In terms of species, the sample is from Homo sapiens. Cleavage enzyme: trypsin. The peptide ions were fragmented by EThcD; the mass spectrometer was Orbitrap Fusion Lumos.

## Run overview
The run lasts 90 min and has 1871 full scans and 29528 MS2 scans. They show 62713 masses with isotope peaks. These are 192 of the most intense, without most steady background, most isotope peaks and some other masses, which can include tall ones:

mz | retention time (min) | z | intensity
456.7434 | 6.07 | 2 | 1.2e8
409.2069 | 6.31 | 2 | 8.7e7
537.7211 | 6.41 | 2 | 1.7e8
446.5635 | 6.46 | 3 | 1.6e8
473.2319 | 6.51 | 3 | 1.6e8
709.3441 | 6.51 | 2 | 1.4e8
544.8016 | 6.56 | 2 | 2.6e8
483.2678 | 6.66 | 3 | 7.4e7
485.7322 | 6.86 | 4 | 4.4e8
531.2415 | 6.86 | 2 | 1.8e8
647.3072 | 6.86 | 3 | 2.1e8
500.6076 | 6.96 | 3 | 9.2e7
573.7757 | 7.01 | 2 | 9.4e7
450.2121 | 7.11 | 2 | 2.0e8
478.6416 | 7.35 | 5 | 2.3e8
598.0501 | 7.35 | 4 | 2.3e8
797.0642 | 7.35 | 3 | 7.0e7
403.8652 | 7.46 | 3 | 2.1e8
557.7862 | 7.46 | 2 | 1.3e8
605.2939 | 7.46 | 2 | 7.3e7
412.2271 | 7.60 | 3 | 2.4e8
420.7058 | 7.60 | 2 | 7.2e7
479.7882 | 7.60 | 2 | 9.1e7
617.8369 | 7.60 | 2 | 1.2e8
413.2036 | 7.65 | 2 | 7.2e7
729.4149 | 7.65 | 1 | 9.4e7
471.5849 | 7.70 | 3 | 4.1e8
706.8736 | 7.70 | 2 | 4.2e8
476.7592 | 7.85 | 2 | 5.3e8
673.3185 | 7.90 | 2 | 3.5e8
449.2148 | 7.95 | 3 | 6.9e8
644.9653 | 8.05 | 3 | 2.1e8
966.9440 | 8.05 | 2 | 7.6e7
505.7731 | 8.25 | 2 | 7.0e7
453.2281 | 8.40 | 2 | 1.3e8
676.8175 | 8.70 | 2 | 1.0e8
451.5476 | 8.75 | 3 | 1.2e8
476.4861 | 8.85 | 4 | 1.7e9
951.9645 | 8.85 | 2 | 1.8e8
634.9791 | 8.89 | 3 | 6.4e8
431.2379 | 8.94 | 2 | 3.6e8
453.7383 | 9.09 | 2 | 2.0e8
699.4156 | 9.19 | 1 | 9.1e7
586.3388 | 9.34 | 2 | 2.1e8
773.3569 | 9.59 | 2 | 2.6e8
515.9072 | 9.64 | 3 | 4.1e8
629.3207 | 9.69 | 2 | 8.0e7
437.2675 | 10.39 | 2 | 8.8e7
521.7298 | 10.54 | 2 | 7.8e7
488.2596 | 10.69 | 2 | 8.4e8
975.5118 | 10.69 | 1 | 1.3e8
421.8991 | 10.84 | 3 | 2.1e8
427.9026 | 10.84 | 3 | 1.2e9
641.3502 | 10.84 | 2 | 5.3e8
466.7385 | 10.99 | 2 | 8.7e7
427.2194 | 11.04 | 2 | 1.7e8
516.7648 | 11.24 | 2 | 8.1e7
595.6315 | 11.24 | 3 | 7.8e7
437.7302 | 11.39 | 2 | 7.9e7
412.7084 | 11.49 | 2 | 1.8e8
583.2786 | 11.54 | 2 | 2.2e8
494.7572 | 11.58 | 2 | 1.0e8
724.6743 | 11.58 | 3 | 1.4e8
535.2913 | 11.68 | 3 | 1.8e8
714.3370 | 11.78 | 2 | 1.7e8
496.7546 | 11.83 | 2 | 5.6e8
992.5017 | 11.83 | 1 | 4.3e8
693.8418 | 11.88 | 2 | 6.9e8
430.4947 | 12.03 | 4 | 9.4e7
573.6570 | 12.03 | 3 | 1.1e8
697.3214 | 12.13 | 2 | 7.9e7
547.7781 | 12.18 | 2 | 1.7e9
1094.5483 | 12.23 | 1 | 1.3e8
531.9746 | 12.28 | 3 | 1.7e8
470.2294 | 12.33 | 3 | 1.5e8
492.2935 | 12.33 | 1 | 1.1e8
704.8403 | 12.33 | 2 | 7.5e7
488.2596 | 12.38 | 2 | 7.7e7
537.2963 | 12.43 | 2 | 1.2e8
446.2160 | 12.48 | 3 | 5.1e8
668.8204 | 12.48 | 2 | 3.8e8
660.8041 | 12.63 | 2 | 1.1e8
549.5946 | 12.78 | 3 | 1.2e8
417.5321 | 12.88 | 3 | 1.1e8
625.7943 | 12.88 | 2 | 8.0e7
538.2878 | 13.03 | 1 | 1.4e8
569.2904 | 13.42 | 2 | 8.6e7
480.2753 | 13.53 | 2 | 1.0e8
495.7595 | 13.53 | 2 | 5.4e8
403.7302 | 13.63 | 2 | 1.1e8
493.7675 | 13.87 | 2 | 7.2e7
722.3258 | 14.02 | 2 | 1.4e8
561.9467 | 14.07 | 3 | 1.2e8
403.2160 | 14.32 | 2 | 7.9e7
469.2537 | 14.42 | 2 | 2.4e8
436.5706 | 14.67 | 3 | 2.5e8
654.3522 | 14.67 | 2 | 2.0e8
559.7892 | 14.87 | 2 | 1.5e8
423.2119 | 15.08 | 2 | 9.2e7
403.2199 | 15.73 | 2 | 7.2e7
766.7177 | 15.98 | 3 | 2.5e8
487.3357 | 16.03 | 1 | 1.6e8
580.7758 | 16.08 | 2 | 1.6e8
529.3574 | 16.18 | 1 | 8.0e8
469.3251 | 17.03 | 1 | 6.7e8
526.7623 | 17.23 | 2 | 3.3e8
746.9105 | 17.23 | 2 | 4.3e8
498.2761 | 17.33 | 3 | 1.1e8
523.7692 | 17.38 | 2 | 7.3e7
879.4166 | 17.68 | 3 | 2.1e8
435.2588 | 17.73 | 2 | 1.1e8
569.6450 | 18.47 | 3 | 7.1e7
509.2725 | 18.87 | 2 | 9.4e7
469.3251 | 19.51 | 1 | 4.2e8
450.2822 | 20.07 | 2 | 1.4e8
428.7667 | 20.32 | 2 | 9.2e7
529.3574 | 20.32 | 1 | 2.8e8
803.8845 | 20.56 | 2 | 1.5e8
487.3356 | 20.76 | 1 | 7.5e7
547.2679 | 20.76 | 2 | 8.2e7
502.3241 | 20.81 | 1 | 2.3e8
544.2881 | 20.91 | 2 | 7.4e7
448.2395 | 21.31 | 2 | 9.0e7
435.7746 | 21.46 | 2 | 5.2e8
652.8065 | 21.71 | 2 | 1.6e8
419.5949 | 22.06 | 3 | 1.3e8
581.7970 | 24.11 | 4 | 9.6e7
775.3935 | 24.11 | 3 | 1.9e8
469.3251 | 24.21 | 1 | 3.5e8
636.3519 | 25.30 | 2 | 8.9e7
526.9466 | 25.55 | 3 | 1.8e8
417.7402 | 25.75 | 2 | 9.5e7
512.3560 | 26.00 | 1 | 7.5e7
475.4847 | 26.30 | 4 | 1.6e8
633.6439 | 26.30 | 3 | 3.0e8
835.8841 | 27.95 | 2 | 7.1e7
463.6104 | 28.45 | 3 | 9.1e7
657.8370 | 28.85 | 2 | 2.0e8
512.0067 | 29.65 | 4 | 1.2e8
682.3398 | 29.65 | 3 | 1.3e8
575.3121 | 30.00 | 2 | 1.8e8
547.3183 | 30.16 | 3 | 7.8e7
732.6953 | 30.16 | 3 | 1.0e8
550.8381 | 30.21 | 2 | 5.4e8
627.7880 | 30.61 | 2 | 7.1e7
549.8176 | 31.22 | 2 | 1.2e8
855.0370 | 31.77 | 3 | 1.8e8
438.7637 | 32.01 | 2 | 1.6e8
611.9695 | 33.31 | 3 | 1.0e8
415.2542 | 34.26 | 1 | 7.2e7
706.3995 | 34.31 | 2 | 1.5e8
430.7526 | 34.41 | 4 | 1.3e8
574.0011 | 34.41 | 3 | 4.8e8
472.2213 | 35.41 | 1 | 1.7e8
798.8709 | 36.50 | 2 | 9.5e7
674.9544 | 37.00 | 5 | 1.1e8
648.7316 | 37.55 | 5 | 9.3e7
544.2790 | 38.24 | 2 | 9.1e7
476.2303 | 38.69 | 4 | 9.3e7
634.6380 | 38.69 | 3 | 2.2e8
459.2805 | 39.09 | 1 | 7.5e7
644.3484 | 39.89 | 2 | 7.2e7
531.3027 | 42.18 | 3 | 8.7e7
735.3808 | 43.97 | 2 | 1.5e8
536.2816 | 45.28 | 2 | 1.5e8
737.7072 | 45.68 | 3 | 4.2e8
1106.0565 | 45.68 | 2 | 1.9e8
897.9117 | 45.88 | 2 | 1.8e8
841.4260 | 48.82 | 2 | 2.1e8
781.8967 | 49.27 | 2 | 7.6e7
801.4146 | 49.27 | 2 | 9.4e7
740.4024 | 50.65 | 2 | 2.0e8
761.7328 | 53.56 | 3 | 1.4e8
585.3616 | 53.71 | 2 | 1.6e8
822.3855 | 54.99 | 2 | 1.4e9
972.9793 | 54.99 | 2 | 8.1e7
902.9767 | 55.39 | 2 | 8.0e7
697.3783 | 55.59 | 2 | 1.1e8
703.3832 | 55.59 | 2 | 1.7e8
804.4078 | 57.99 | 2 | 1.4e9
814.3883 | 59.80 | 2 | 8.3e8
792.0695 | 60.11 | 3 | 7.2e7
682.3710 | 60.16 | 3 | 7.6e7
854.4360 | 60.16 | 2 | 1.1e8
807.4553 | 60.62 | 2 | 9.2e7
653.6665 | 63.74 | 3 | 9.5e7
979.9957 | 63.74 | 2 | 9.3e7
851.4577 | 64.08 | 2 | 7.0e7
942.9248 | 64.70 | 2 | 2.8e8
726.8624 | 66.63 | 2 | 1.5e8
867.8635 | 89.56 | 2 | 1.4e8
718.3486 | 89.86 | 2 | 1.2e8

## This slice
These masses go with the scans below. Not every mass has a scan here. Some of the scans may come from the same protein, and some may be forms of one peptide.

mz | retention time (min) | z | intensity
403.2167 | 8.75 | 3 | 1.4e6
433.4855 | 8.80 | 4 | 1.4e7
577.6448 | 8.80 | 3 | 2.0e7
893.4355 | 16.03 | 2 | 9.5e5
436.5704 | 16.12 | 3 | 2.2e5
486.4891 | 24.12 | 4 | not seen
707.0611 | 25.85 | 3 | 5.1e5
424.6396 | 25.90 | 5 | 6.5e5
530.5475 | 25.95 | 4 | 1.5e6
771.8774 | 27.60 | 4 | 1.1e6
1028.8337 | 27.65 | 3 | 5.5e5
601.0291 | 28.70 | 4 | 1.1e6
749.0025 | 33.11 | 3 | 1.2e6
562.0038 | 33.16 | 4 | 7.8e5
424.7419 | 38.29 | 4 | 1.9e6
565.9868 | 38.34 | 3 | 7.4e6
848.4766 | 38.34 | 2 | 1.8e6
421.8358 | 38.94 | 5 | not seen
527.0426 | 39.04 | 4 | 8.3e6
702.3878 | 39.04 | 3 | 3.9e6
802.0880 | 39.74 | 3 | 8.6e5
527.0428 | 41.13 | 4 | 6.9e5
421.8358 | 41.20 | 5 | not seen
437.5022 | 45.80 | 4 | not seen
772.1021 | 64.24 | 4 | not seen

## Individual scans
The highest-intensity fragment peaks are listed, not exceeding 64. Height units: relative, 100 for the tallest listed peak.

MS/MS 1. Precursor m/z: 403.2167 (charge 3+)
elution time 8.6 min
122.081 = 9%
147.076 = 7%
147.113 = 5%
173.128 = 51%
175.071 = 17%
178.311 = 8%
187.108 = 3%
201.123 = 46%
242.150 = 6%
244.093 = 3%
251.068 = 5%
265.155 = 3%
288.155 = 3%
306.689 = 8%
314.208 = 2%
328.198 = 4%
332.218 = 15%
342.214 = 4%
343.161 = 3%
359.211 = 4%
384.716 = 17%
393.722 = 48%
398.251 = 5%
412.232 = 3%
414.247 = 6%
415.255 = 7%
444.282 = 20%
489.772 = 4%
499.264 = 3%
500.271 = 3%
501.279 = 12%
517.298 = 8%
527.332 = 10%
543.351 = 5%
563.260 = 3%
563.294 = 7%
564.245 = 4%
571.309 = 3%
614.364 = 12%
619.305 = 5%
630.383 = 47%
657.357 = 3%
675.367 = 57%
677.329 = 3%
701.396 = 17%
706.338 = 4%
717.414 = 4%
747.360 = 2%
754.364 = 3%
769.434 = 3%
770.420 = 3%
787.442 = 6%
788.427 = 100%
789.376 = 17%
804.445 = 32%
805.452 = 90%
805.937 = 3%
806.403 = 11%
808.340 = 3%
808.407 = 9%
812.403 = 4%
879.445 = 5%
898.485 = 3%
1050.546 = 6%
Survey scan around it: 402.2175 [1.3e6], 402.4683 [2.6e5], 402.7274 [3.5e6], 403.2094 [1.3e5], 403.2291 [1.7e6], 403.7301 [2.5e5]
Assignment: FFGGDRGAPKR
Estimated confidence: 60%
Also possible: something unlisted 40%
Peaks accounted for: 754.36 c7; 1050.55 c10; 898.49 z9+H

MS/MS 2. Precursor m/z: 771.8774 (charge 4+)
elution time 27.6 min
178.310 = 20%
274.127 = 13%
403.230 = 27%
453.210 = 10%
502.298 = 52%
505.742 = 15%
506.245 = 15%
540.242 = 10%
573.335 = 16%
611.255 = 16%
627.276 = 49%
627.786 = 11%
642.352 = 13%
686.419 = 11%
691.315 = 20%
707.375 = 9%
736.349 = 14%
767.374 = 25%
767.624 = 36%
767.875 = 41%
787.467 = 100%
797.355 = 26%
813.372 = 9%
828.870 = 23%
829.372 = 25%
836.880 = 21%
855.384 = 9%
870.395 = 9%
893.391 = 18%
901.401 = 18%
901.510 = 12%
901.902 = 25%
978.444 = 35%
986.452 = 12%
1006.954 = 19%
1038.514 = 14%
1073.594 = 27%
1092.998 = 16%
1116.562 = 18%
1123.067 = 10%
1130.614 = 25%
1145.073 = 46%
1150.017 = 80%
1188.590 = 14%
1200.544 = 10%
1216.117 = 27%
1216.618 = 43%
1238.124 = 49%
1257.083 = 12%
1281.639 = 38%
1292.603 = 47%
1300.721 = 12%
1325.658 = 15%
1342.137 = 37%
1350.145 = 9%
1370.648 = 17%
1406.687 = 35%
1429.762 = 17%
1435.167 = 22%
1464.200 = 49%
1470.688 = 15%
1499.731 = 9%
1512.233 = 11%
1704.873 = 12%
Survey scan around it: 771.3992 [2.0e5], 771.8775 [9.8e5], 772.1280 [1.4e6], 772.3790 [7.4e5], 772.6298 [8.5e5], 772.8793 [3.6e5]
Assignment: KAEGVALTNATGAVESTSQAGDRGSVSSYDR
Estimated confidence: 99%
Also possible: -
Peaks accounted for: 453.21 y3; 540.24 y4; 627.28 y5; 813.37 y7; 870.40 y8; 836.88 y16++; 901.40 y17++; 986.45 y19++; 1350.15 y27++; 274.13 z2; 611.26 z5; 797.36 z7; 505.74 z9++; 691.32 z13++; 828.87 z16++; 893.39 z17++; 978.44 z19++; 1006.95 z20++; 1093.00 z22++; 1150.02 z23++; 1200.54 z24++; 1257.08 z25++; 1292.60 z26++; 1342.14 z27++; 1370.65 z28++; 1435.17 z29++; 1470.69 z30++; 642.35 b14++; 403.23 c4; 502.30 c5; 573.34 c6; 686.42 c7; 787.47 c8; 901.51 c9; 1073.59 c11; 1130.61 c12; 1300.72 c14; 1429.76 c15; 1704.87 c18; 1038.51 c22++; 1116.56 c23++; 1145.07 c24++; 1188.59 c25++; 1238.12 c26++; 1281.64 c27++; 1406.69 c29++; 1464.20 c30++; 855.38 z8+H; 767.37 prec-H2O++++; 767.62 prec-NH3++++; 506.25 z9++ 13C; 767.88 prec-NH3++++ 13C; 829.37 z16++ 13C; 901.90 y17++ 13C

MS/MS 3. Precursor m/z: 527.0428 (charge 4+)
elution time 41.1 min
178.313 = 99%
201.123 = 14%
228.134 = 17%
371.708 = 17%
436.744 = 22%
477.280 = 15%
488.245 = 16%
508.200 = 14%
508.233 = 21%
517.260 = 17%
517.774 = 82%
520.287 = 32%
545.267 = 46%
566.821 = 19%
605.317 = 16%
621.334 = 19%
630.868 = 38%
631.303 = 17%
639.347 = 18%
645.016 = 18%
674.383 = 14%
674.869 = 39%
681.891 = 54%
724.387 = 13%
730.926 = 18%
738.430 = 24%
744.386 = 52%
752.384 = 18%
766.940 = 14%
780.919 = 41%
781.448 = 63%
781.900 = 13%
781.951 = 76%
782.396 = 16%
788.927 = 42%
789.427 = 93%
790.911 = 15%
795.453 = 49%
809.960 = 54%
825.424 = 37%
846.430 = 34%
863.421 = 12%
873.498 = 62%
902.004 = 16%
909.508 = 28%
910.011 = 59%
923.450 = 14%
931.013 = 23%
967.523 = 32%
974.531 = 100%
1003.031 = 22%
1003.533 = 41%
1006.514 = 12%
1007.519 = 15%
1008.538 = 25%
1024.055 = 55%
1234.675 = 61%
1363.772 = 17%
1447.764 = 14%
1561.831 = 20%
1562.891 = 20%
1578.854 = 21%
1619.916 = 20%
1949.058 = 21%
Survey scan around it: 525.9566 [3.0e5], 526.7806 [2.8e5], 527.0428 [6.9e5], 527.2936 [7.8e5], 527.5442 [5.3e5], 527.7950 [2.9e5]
Assignment: GVDAQGTLSKIFKLGGRDSR
Estimated confidence: 99%
Also possible: -
Peaks accounted for: 1363.77 y12; 1949.06 y18; 517.26 z4; 631.30 z6; 744.39 z7; 436.74 z8++; 566.82 z10++; 630.87 z11++; 674.38 z12++; 730.93 z13++; 781.45 z14++; 809.96 z15++; 909.51 z17++; 645.02 z18+++; 488.25 c5; 545.27 c6; 846.43 c9; 974.53 c10; 1234.68 c12; 681.89 c13++; 738.43 c14++; 766.94 c15++; 795.45 c16++; 873.50 c17++; 931.01 c18++; 1562.89 z14+H; 1619.92 z15+H; 201.12 int LS; 228.13 int LGG; 781.95 z14++ 13C; 910.01 z17++ 13C

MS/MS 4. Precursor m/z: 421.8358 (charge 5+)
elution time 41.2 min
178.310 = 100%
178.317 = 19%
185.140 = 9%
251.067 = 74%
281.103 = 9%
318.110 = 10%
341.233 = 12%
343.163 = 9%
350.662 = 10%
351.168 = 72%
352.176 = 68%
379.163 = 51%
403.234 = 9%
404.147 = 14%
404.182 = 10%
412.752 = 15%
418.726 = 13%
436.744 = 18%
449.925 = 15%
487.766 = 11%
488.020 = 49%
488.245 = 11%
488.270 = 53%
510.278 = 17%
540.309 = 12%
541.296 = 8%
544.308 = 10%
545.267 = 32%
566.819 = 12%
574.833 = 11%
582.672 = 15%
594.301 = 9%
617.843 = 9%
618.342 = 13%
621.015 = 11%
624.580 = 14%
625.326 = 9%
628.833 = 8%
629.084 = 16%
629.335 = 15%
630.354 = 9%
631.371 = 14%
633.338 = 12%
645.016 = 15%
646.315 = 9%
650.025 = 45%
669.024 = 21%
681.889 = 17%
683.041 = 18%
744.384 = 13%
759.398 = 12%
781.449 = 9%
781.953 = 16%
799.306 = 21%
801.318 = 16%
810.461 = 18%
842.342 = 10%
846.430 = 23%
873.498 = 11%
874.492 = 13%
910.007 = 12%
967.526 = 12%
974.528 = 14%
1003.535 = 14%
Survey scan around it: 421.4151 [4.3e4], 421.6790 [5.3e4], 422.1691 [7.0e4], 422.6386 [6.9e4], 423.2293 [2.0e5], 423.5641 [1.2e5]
Same neutral mass as scan 3, in a different charge state and at about the same time. The peaks in common include that scan's c10, c13++, c17++, z7, z8++, z10++, z14++ and z18+++.
Assignment: GVDAQGTLSKIFKLGGRDSR
Estimated confidence: 99%
Also possible: -
Peaks accounted for: 574.83 y10++; 744.38 z7; 436.74 z8++; 510.28 z9++; 566.82 z10++; 449.93 z12+++; 781.45 z14++; 540.31 z15+++; 645.02 z18+++; 343.16 b4; 488.25 c5; 545.27 c6; 646.32 c7; 759.40 c8; 846.43 c9; 974.53 c10; 487.77 c10++; 544.31 c11++; 617.84 c12++; 681.89 c13++; 873.50 c17++; 582.67 c17+++; 621.02 c18+++; 650.03 c19+++; 618.34 c12++ 13C; 781.95 z14++ 13C

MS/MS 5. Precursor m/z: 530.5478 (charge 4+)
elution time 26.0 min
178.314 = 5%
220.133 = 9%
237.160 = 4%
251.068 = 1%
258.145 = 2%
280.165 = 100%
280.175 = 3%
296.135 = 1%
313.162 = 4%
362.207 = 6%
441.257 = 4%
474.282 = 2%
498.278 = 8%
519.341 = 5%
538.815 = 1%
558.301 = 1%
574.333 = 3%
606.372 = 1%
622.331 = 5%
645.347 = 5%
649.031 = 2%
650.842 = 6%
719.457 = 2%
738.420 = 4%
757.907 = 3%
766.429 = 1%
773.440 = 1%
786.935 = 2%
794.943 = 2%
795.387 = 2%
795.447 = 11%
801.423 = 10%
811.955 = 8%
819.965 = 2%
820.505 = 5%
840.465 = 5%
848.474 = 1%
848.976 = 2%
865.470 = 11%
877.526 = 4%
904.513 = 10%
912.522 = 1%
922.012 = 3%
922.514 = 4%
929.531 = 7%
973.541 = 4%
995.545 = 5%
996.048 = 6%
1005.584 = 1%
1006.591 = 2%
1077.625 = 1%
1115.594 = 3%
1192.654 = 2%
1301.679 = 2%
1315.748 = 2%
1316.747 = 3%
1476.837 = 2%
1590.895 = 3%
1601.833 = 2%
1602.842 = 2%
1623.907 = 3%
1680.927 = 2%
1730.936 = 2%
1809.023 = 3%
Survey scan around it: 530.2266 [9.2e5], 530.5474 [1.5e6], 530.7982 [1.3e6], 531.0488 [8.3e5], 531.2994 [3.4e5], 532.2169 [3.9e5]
Assignment: SAHKGFKGVDAQGTLSKIFK
Estimated confidence: 99%
Also possible: -
Peaks accounted for: 819.97 y15++; 848.47 y16++; 519.34 z4; 606.37 z5; 719.46 z6; 820.51 z7; 877.53 z8; 1005.58 z9; 538.82 z10++; 738.42 z14++; 811.96 z15++; 840.47 z16++; 904.51 z17++; 649.03 z18+++; 296.14 b3; 313.16 c3; 441.26 c4; 498.28 c5; 645.35 c6; 773.44 c7; 929.53 c9; 1115.59 c11; 558.30 c11++; 622.33 c12++; 650.84 c13++; 757.91 c15++; 1601.83 c16; 801.42 c16++; 865.47 c17++; 922.01 c18++; 995.55 c19++; 1006.59 z9+H; 1077.63 z10+H; 1192.65 z11+H; 1476.84 z14+H; 1623.91 z15+H; 1680.93 z16+H; 1809.02 z17+H; 848.98 y16++ 13C; 922.51 c18++ 13C; 996.05 c19++ 13C; 1602.84 c16 13C

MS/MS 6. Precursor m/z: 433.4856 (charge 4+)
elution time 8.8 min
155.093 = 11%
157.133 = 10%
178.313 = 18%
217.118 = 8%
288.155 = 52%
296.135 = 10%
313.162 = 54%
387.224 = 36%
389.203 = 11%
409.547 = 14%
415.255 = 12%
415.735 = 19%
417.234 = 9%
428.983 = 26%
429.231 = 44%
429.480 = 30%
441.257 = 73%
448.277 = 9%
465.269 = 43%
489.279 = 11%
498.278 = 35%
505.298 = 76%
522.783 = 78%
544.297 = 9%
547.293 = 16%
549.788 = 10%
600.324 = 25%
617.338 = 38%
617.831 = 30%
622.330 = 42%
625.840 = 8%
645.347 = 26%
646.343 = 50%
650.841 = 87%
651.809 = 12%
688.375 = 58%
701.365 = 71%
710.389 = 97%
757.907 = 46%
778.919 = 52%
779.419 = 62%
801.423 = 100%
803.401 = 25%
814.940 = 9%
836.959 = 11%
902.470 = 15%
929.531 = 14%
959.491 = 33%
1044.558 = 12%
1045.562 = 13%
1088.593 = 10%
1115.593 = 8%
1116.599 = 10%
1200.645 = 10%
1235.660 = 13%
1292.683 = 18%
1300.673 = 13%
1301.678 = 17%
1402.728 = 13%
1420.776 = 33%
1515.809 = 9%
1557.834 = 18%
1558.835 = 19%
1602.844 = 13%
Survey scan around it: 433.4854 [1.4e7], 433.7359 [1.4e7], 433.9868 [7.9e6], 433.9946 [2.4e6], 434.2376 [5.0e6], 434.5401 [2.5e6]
Relative to scan 5, the neutral mass is about 388.25 Da lighter. The peaks in common include scan 5's c5, c6, c9, c11, c12++, c13++, c15++ and c16++. Moved by the same mass, divided by the ion's charge: that scan's y15++ to 625.84 (y12++ here), z8 to 489.28 (z5 here), z9 to 617.34 (z6 here), z14++ to 544.30 (z11++ here), z15++ to 617.83 (z12++ here).
Assignment: SAHKGFKGVDAQGTLSK
Estimated confidence: 99%
Also possible: -
Peaks accounted for: 448.28 y4; 505.30 y5; 625.84 y12++; 489.28 z5; 617.34 z6; 688.38 z7; 803.40 z8; 902.47 z9; 959.49 z10; 544.30 z11++; 617.83 z12++; 646.34 z13++; 710.39 z14++; 778.92 z15++; 296.14 b3; 549.79 b11++; 409.55 b12+++; 313.16 c3; 441.26 c4; 498.28 c5; 645.35 c6; 387.22 c7++; 415.74 c8++; 929.53 c9; 465.27 c9++; 1044.56 c10; 522.78 c10++; 1115.59 c11; 622.33 c12++; 1300.67 c13; 650.84 c13++; 701.37 c14++; 757.91 c15++; 801.42 c16++; 217.12 y2-NH3; 1088.59 z11+H; 1235.66 z12+H; 1292.68 z13+H; 1420.78 z14+H; 1557.83 z15+H; 428.98 prec-H2O++++; 429.23 prec-NH3++++; 429.48 prec-NH3++++ 13C; 779.42 z15++ 13C; 1045.56 c10 13C; 1116.60 c11 13C; 1301.68 c13 13C; 1558.84 z15+H 13C

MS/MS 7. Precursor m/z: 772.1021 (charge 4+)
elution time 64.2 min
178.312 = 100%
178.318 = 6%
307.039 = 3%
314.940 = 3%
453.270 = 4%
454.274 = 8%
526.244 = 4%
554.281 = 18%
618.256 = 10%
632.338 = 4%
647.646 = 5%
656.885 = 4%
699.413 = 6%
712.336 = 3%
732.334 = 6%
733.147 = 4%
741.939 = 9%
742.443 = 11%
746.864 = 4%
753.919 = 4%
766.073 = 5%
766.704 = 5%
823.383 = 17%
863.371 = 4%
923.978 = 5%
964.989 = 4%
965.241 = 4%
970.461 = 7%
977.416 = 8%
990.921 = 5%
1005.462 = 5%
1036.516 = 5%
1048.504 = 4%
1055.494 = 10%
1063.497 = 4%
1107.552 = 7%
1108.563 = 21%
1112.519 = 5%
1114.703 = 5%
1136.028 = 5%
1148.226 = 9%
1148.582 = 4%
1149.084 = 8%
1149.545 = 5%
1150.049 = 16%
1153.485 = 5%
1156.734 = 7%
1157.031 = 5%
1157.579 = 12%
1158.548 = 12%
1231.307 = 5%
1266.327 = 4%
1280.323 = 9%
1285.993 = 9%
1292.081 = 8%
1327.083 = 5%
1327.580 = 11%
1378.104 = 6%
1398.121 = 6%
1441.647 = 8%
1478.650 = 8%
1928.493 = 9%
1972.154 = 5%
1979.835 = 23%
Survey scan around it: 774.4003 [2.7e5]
Assignment: STSGPGMPMNWPQFEEWNPDLPHTTTK
Estimated confidence: 90%
Also possible: -
Peaks accounted for: 970.46 y16++; 1063.50 y17++; 823.38 y20+++; 1107.55 z10; 554.28 z10++; 1055.49 z17++; 1112.52 z18++; 1292.08 z21++; 618.26 b7; 732.33 c8; 863.37 c9; 977.42 c10; 1979.84 c17; 1327.08 c23++; 1478.65 c26++; 1108.56 z10+H; 526.24 int NWPQ; 1327.58 c23++ 13C

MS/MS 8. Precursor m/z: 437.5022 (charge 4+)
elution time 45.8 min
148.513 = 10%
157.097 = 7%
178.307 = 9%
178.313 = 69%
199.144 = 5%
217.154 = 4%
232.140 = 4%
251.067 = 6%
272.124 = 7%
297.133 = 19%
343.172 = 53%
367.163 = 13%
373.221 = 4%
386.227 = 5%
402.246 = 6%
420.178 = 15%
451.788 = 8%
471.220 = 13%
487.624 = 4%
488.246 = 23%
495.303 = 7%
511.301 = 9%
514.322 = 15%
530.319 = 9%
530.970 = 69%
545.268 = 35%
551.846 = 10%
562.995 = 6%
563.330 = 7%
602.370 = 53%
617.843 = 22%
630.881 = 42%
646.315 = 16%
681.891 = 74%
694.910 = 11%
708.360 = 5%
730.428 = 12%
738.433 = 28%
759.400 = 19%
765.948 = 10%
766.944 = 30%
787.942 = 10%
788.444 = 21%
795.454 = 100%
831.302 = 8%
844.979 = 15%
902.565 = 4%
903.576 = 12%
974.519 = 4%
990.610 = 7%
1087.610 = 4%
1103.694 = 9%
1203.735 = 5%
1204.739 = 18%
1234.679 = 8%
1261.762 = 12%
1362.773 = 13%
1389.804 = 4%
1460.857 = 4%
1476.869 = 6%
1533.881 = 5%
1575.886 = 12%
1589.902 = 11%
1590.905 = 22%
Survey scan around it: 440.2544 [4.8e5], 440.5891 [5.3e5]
Against scan 3, this peptide measures about 358.16 Da lighter. Shared peaks include scan 3's c5, c6, c10, c12, c13++, c15++ and c16++. Moved by the same mass, divided by the ion's charge: that scan's y18 to 1590.91 (y15 here), z7 to 386.23 (z4 here), z11++ to 451.79 (z8++ here), z12++ to 495.30 (z9++ here), z13++ to 551.85 (z10++ here).
Assignment: GVDAQGTLSKIFKLGGR
Estimated confidence: 99%
Also possible: -
Peaks accounted for: 232.14 y2; 402.25 y4; 738.43 y14++; 1590.91 y15; 530.97 y15+++; 386.23 z4; 514.32 z5; 902.57 z8; 451.79 z8++; 495.30 z9++; 551.85 z10++; 1203.74 z11; 602.37 z11++; 630.88 z12++; 694.91 z13++; 730.43 z14++; 787.94 z15++; 157.10 b2; 272.12 b3; 471.22 b5; 488.25 c5; 545.27 c6; 646.32 c7; 759.40 c8; 974.52 c10; 1087.61 c11; 1234.68 c12; 617.84 c12++; 1362.77 c13; 681.89 c13++; 766.94 c15++; 1589.90 c16; 795.45 c16++; 903.58 z8+H; 990.61 z9+H; 1103.69 z10+H; 1204.74 z11+H; 1261.76 z12+H; 1460.86 z14+H; 1575.89 z15+H

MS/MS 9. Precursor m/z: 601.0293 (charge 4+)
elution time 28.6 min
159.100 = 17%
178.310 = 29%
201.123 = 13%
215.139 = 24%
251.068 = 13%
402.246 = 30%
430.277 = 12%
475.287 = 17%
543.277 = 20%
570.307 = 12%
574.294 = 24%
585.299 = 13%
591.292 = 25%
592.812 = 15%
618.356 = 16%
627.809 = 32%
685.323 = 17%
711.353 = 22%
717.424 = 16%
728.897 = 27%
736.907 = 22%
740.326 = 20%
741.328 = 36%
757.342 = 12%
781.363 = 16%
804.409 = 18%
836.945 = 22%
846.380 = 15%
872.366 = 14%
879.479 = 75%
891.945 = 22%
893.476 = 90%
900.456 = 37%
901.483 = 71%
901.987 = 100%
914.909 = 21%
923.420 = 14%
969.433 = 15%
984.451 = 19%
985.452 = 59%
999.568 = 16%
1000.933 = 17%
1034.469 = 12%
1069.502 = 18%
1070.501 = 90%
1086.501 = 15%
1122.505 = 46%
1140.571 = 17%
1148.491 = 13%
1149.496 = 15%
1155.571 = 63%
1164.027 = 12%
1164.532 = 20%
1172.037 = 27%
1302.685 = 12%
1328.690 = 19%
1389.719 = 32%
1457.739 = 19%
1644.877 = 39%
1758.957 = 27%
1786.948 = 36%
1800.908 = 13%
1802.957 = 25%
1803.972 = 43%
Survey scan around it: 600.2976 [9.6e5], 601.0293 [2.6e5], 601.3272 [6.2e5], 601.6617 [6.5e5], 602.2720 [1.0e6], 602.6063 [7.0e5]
Assignment: RIDDGHRLC(+57.02)NDLMNC(+57.02)VQER
Estimated confidence: 90%
Also possible: -
Peaks accounted for: 159.10 z1; 1148.49 z9; 846.38 z13++; 914.91 z14++; 1000.93 z16++; 402.25 c3; 574.29 c5; 711.35 c6; 1140.57 c9; 627.81 c10++; 685.32 c11++; 1122.51 c18++; 1034.47 z8+H; 1149.50 z9+H

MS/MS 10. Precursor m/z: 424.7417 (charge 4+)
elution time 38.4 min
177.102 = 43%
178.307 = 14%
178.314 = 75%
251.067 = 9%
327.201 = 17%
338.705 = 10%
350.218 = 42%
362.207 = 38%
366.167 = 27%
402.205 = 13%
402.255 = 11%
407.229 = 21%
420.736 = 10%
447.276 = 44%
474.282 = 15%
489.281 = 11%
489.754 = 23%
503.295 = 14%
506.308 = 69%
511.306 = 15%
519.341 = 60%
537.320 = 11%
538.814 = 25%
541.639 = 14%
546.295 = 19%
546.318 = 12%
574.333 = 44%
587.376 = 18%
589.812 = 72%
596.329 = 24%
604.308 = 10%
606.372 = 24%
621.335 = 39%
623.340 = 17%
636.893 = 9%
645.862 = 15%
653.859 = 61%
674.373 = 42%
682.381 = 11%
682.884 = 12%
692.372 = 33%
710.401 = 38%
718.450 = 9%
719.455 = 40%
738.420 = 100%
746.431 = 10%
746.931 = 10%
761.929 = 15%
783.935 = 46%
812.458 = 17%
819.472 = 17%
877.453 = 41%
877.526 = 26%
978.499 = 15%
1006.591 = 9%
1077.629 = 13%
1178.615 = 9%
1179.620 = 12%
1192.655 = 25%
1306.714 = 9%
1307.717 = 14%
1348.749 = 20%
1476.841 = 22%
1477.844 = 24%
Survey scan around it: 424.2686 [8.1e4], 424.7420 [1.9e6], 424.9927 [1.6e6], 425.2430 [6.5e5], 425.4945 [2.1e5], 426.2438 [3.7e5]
Compared with scan 5, this peptide measures about 423.22 Da lighter. Recurring here: that scan's z4, z5, z6, z8, z10++ and z14++. Shifted by that mass, divided by the ion's charge: scan 5's c7 to 350.22 (c3 here), c9 to 506.31 (c5 here), c11 to 692.37 (c7 here), c15++ to 546.30 (c11++ here), c16 to 1178.62 (c12 here).
Assignment: GFKGVDAQGTLSKIFK
Estimated confidence: 99%
Also possible: -
Peaks accounted for: 447.28 y8++; 511.31 y9++; 682.38 y13++; 746.43 y14++; 519.34 z4; 606.37 z5; 719.46 z6; 877.53 z8; 503.30 z9++; 538.81 z10++; 596.33 z11++; 645.86 z12++; 674.37 z13++; 738.42 z14++; 541.64 z15+++; 489.28 b5; 604.31 b6; 402.21 b8++; 350.22 c3; 506.31 c5; 621.34 c6; 692.37 c7; 877.45 c9; 978.50 c10; 489.75 c10++; 546.30 c11++; 1178.62 c12; 589.81 c12++; 710.40 c14++; 783.94 c15++; 718.45 y6-NH3; 1006.59 z9+H; 1077.63 z10+H; 1192.66 z11+H; 1348.75 z13+H; 1476.84 z14+H; 177.10 a2; 682.88 y13++ 13C; 746.93 y14++ 13C; 1179.62 c12 13C; 1477.84 z14+H 13C

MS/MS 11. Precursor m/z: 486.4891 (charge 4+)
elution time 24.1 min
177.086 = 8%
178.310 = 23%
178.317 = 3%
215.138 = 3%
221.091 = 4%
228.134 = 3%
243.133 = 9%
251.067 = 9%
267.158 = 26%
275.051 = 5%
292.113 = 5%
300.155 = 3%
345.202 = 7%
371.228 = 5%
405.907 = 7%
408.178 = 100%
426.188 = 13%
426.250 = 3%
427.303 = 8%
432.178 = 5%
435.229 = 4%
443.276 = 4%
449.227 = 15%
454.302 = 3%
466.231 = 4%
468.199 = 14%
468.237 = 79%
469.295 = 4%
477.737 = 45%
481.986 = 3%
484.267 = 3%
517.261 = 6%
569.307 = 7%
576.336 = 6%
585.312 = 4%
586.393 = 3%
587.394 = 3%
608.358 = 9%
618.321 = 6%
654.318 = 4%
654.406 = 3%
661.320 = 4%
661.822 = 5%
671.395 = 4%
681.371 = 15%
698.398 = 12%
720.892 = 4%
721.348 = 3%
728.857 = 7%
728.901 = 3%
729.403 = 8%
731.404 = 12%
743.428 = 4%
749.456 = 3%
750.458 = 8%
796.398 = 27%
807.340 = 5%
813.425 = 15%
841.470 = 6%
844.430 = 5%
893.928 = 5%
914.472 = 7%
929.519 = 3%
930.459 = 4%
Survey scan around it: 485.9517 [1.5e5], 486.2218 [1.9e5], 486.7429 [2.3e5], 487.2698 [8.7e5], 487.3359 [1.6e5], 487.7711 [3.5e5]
Assignment: QIMGGFKETKEAEDGFR
Estimated confidence: 60%
Also possible: something unlisted 40%
Peaks accounted for: 728.86 y12++; 807.34 z7; 569.31 c10++; 345.20 a3; 481.99 prec-H2O++++

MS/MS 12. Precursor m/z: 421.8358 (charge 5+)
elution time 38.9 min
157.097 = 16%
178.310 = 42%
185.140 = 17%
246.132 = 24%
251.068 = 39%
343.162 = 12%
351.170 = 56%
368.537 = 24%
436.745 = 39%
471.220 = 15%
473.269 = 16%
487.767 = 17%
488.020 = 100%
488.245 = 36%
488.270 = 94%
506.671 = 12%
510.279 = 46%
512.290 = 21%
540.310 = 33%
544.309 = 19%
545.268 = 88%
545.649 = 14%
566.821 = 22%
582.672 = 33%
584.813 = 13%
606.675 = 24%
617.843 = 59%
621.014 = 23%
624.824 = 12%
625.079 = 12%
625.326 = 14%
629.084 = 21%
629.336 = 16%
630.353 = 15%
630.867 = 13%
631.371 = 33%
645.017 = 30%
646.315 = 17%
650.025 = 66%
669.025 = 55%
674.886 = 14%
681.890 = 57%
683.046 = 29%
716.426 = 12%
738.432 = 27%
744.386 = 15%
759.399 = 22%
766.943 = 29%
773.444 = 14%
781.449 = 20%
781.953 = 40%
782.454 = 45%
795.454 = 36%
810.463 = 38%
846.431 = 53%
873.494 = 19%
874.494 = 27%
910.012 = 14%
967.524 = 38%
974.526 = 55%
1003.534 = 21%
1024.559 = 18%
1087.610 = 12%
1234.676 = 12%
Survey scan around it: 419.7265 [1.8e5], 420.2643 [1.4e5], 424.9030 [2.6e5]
The same precursor as scan 4, but 2 min earlier. The peaks in common include scan 4's c19+++, z7, z8++, z9++, z10++, z14++, z15+++ and z18+++.
Assignment: GVDAQGTLSKIFKLGGRDSR
Estimated confidence: 99%
Also possible: -
Peaks accounted for: 545.65 y15+++; 1024.56 y19++; 246.13 z2; 744.39 z7; 436.75 z8++; 510.28 z9++; 566.82 z10++; 630.87 z11++; 781.45 z14++; 540.31 z15+++; 606.68 z17+++; 645.02 z18+++; 157.10 b2; 343.16 b4; 471.22 b5; 488.25 c5; 545.27 c6; 646.32 c7; 759.40 c8; 846.43 c9; 974.53 c10; 487.77 c10++; 1087.61 c11; 544.31 c11++; 1234.68 c12; 617.84 c12++; 681.89 c13++; 738.43 c14++; 766.94 c15++; 795.45 c16++; 582.67 c17+++; 621.01 c18+++; 650.03 c19+++; 873.49 z8+H

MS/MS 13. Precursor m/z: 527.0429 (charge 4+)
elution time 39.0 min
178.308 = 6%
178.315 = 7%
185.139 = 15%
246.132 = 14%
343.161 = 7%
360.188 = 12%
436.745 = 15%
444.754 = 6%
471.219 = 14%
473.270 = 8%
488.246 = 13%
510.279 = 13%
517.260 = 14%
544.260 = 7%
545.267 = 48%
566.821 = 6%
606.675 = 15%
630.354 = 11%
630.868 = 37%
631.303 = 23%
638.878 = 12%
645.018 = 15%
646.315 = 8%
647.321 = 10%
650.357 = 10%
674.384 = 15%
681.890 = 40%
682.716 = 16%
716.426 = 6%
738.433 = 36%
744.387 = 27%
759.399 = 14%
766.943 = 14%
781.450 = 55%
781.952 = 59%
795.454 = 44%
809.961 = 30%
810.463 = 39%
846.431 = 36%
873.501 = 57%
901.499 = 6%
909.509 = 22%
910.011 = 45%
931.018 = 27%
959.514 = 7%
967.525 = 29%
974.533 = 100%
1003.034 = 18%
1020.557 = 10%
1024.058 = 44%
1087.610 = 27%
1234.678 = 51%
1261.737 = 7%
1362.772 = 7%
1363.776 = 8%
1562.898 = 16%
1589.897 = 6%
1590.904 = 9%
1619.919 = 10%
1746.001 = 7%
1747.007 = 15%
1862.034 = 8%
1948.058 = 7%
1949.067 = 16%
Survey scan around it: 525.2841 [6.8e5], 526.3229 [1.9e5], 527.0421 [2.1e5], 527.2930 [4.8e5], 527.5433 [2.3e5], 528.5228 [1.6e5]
Same neutral mass as scan 4, in a different charge state, but 2 min earlier. The peaks in common include scan 4's c13++, c17++, z7, z8++, z9++, z10++, z14++ and z18+++.
Assignment: GVDAQGTLSKIFKLGGRDSR
Estimated confidence: 99%
Also possible: -
Peaks accounted for: 647.32 y6; 444.75 y8++; 638.88 y11++; 1363.78 y12; 1949.07 y18; 650.36 y18+++; 246.13 z2; 517.26 z4; 631.30 z6; 744.39 z7; 436.75 z8++; 510.28 z9++; 566.82 z10++; 630.87 z11++; 674.38 z12++; 781.45 z14++; 809.96 z15++; 909.51 z17++; 606.68 z17+++; 645.02 z18+++; 343.16 b4; 471.22 b5; 360.19 c4; 488.25 c5; 545.27 c6; 646.32 c7; 759.40 c8; 846.43 c9; 974.53 c10; 1087.61 c11; 1234.68 c12; 1362.77 c13; 681.89 c13++; 738.43 c14++; 766.94 c15++; 1589.90 c16; 795.45 c16++; 1746.00 c17; 873.50 c17++; 931.02 c18++; 1948.06 c19; 1020.56 z9+H; 1261.74 z11+H; 1562.90 z14+H; 1619.92 z15+H; 544.26 c6-H; 781.95 z14++ 13C; 810.46 z15++ 13C; 910.01 z17++ 13C; 1590.90 c16 13C

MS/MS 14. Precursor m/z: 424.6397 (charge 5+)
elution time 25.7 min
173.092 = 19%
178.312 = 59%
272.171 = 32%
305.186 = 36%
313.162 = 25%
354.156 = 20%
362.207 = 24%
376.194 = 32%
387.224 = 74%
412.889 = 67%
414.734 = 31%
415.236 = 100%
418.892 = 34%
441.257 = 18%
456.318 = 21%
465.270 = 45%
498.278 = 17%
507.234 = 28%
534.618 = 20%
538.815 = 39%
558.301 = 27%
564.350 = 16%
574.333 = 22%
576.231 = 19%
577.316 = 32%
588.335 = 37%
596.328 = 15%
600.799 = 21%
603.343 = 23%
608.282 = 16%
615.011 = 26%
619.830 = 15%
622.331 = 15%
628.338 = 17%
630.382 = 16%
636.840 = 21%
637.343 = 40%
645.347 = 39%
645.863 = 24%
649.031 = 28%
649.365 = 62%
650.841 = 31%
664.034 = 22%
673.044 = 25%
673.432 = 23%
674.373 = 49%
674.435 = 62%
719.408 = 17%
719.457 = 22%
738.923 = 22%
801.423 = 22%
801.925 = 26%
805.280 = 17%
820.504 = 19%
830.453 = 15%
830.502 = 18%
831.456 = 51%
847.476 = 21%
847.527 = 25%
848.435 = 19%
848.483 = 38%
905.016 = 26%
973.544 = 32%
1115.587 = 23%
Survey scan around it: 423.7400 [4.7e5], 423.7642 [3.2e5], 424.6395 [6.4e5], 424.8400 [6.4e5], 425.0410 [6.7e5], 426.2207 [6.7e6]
The same neutral mass as scan 5, in a different charge state and at about the same time. Shared peaks include that scan's c11++, c12++, c13++, c16++, z6, z7, z10++ and z18+++.
Assignment: SAHKGFKGVDAQGTLSKIFK
Estimated confidence: 99%
Also possible: -
Peaks accounted for: 719.46 z6; 820.50 z7; 538.82 z10++; 596.33 z11++; 645.86 z12++; 674.37 z13++; 603.34 z17+++; 649.03 z18+++; 313.16 c3; 441.26 c4; 498.28 c5; 645.35 c6; 387.22 c7++; 465.27 c9++; 1115.59 c11; 558.30 c11++; 622.33 c12++; 650.84 c13++; 801.42 c16++; 534.62 c16+++; 577.32 c17+++; 615.01 c18+++; 664.03 c19+++; 649.37 z18+++ 13C; 801.93 c16++ 13C

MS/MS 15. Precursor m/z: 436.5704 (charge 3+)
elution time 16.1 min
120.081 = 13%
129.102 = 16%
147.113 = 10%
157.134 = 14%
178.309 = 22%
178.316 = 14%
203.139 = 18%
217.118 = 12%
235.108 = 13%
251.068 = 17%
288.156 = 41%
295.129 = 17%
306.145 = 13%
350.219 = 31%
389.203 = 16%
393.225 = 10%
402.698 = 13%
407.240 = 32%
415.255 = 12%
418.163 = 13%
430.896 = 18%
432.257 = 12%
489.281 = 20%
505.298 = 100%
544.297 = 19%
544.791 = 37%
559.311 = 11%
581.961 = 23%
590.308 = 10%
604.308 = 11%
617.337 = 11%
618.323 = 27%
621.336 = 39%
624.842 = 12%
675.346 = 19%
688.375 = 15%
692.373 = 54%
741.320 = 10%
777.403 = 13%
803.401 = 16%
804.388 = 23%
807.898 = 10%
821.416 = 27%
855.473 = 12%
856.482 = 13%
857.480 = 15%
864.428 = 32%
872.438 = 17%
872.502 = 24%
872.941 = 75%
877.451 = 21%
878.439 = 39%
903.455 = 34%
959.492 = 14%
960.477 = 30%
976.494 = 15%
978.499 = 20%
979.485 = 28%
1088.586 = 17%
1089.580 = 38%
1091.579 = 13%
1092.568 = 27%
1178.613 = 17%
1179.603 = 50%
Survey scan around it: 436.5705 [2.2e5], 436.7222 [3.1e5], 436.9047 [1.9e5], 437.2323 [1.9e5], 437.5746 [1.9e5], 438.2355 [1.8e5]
Against scan 10, the neutral mass is about 388.25 Da lighter. Recurring here: that scan's b5, b6, c3, c6, c7, c9, c10 and c12. Moved by the same mass, divided by the ion's charge: scan 10's z14++ to 544.30 (z11++ here).
Assignment: GFKGVDAQGTLSK
Estimated confidence: 99%
Also possible: -
Peaks accounted for: 147.11 y1; 505.30 y5; 432.26 z4; 617.34 z6; 688.38 z7; 959.49 z10; 544.30 z11++; 489.28 b5; 604.31 b6; 675.35 b7; 803.40 b8; 350.22 c3; 407.24 c4; 621.34 c6; 692.37 c7; 877.45 c9; 978.50 c10; 1091.58 c11; 1178.61 c12; 129.10 y1-H2O; 217.12 y2-NH3; 430.90 prec-NH3+++; 120.08 immonium F

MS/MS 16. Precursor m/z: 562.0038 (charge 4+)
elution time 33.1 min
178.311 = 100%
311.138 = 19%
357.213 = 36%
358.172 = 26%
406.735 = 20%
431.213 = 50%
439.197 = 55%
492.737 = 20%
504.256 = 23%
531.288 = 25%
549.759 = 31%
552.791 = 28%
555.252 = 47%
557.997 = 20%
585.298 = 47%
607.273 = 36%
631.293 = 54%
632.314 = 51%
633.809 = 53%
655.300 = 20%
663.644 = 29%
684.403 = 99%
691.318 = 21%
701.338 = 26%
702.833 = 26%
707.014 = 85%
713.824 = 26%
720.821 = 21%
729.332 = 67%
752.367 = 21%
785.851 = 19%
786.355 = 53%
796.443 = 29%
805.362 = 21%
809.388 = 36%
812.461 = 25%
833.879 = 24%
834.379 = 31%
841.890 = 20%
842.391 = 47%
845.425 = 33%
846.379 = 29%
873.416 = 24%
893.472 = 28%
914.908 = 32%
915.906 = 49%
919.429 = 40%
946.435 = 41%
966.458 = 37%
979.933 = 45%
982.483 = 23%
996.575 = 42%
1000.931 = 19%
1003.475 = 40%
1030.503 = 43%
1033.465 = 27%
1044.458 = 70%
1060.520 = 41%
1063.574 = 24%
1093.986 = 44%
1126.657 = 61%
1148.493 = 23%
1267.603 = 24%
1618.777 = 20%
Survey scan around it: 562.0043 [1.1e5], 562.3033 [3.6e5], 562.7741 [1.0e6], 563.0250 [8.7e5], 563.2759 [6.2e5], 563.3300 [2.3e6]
Relative to scan 9, the neutral mass is about 156.10 Da lighter. Recurring here: that scan's z9, z13++, z14++ and z16++. Moved by the same mass, divided by the ion's charge: that scan's c6 to 555.25 (c5 here), c10++ to 549.76 (c9++ here), c11++ to 607.27 (c10++ here), c18++ to 1044.46 (c17++ here).
Assignment: IDDGHRLC(+57.02)NDLMNC(+57.02)VQER
Estimated confidence: 99%
Also possible: -
Peaks accounted for: 531.29 y4; 691.32 y5; 805.36 y6; 1033.47 z8; 1148.49 z9; 846.38 z13++; 914.91 z14++; 1000.93 z16++; 655.30 b11++; 720.82 b12++; 555.25 c5; 492.74 c8++; 549.76 c9++; 607.27 c10++; 729.33 c12++; 786.36 c13++; 915.91 c15++; 979.93 c16++; 1044.46 c17++

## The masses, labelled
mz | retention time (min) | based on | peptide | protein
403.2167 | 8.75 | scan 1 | FFGGDRGAPKR (uncertain) | MBP, if the peptide is right
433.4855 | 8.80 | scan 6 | SAHKGFKGVDAQGTLSK | MBP
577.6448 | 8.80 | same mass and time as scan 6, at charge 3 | SAHKGFKGVDAQGTLSK | MBP
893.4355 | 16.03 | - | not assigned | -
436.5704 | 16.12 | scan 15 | GFKGVDAQGTLSK | MBP
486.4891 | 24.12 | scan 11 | QIMGGFKETKEAEDGFR (uncertain) | PACSIN1, if the peptide is right
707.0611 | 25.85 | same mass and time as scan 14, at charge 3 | SAHKGFKGVDAQGTLSKIFK | MBP
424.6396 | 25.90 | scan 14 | SAHKGFKGVDAQGTLSKIFK | MBP
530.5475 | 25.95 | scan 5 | SAHKGFKGVDAQGTLSKIFK | MBP
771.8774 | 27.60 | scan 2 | KAEGVALTNATGAVESTSQAGDRGSVSSYDR | PACSIN1
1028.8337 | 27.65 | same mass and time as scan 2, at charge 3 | KAEGVALTNATGAVESTSQAGDRGSVSSYDR | PACSIN1
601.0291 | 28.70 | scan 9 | RIDDGHRLC(+57.02)NDLMNC(+57.02)VQER | PACSIN1
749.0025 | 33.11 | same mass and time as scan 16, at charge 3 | IDDGHRLC(+57.02)NDLMNC(+57.02)VQER | PACSIN1
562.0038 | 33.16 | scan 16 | IDDGHRLC(+57.02)NDLMNC(+57.02)VQER | PACSIN1
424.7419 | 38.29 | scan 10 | GFKGVDAQGTLSKIFK | MBP
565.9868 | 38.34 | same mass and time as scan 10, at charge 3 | GFKGVDAQGTLSKIFK | MBP
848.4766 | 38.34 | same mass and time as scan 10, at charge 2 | GFKGVDAQGTLSKIFK | MBP
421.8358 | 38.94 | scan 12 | GVDAQGTLSKIFKLGGRDSR | MBP
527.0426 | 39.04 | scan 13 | GVDAQGTLSKIFKLGGRDSR | MBP
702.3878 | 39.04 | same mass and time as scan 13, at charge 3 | GVDAQGTLSKIFKLGGRDSR | MBP
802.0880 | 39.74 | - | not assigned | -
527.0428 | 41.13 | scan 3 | GVDAQGTLSKIFKLGGRDSR | MBP
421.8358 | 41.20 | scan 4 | GVDAQGTLSKIFKLGGRDSR | MBP
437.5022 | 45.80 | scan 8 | GVDAQGTLSKIFKLGGR | MBP
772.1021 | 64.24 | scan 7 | STSGPGMPMNWPQFEEWNPDLPHTTTK | PACSIN1

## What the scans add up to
- Scans 2, 7, 9 and 16: 4 peptides of Protein kinase C and casein kinase substrate in neurons protein 1 (PACSIN1, Q9BY11). These scans cover residues 31-49, 289-315 and 322-352 of its 444 residues. Scan 11 may belong here too.
- Scans 3, 4, 5, 6, 8, 10, 12, 13, 14 and 15: 6 peptides of Myelin basic protein (MBP, P02686). These scans cover residues 270-296 of its 304 residues. Scan 1 may belong here too.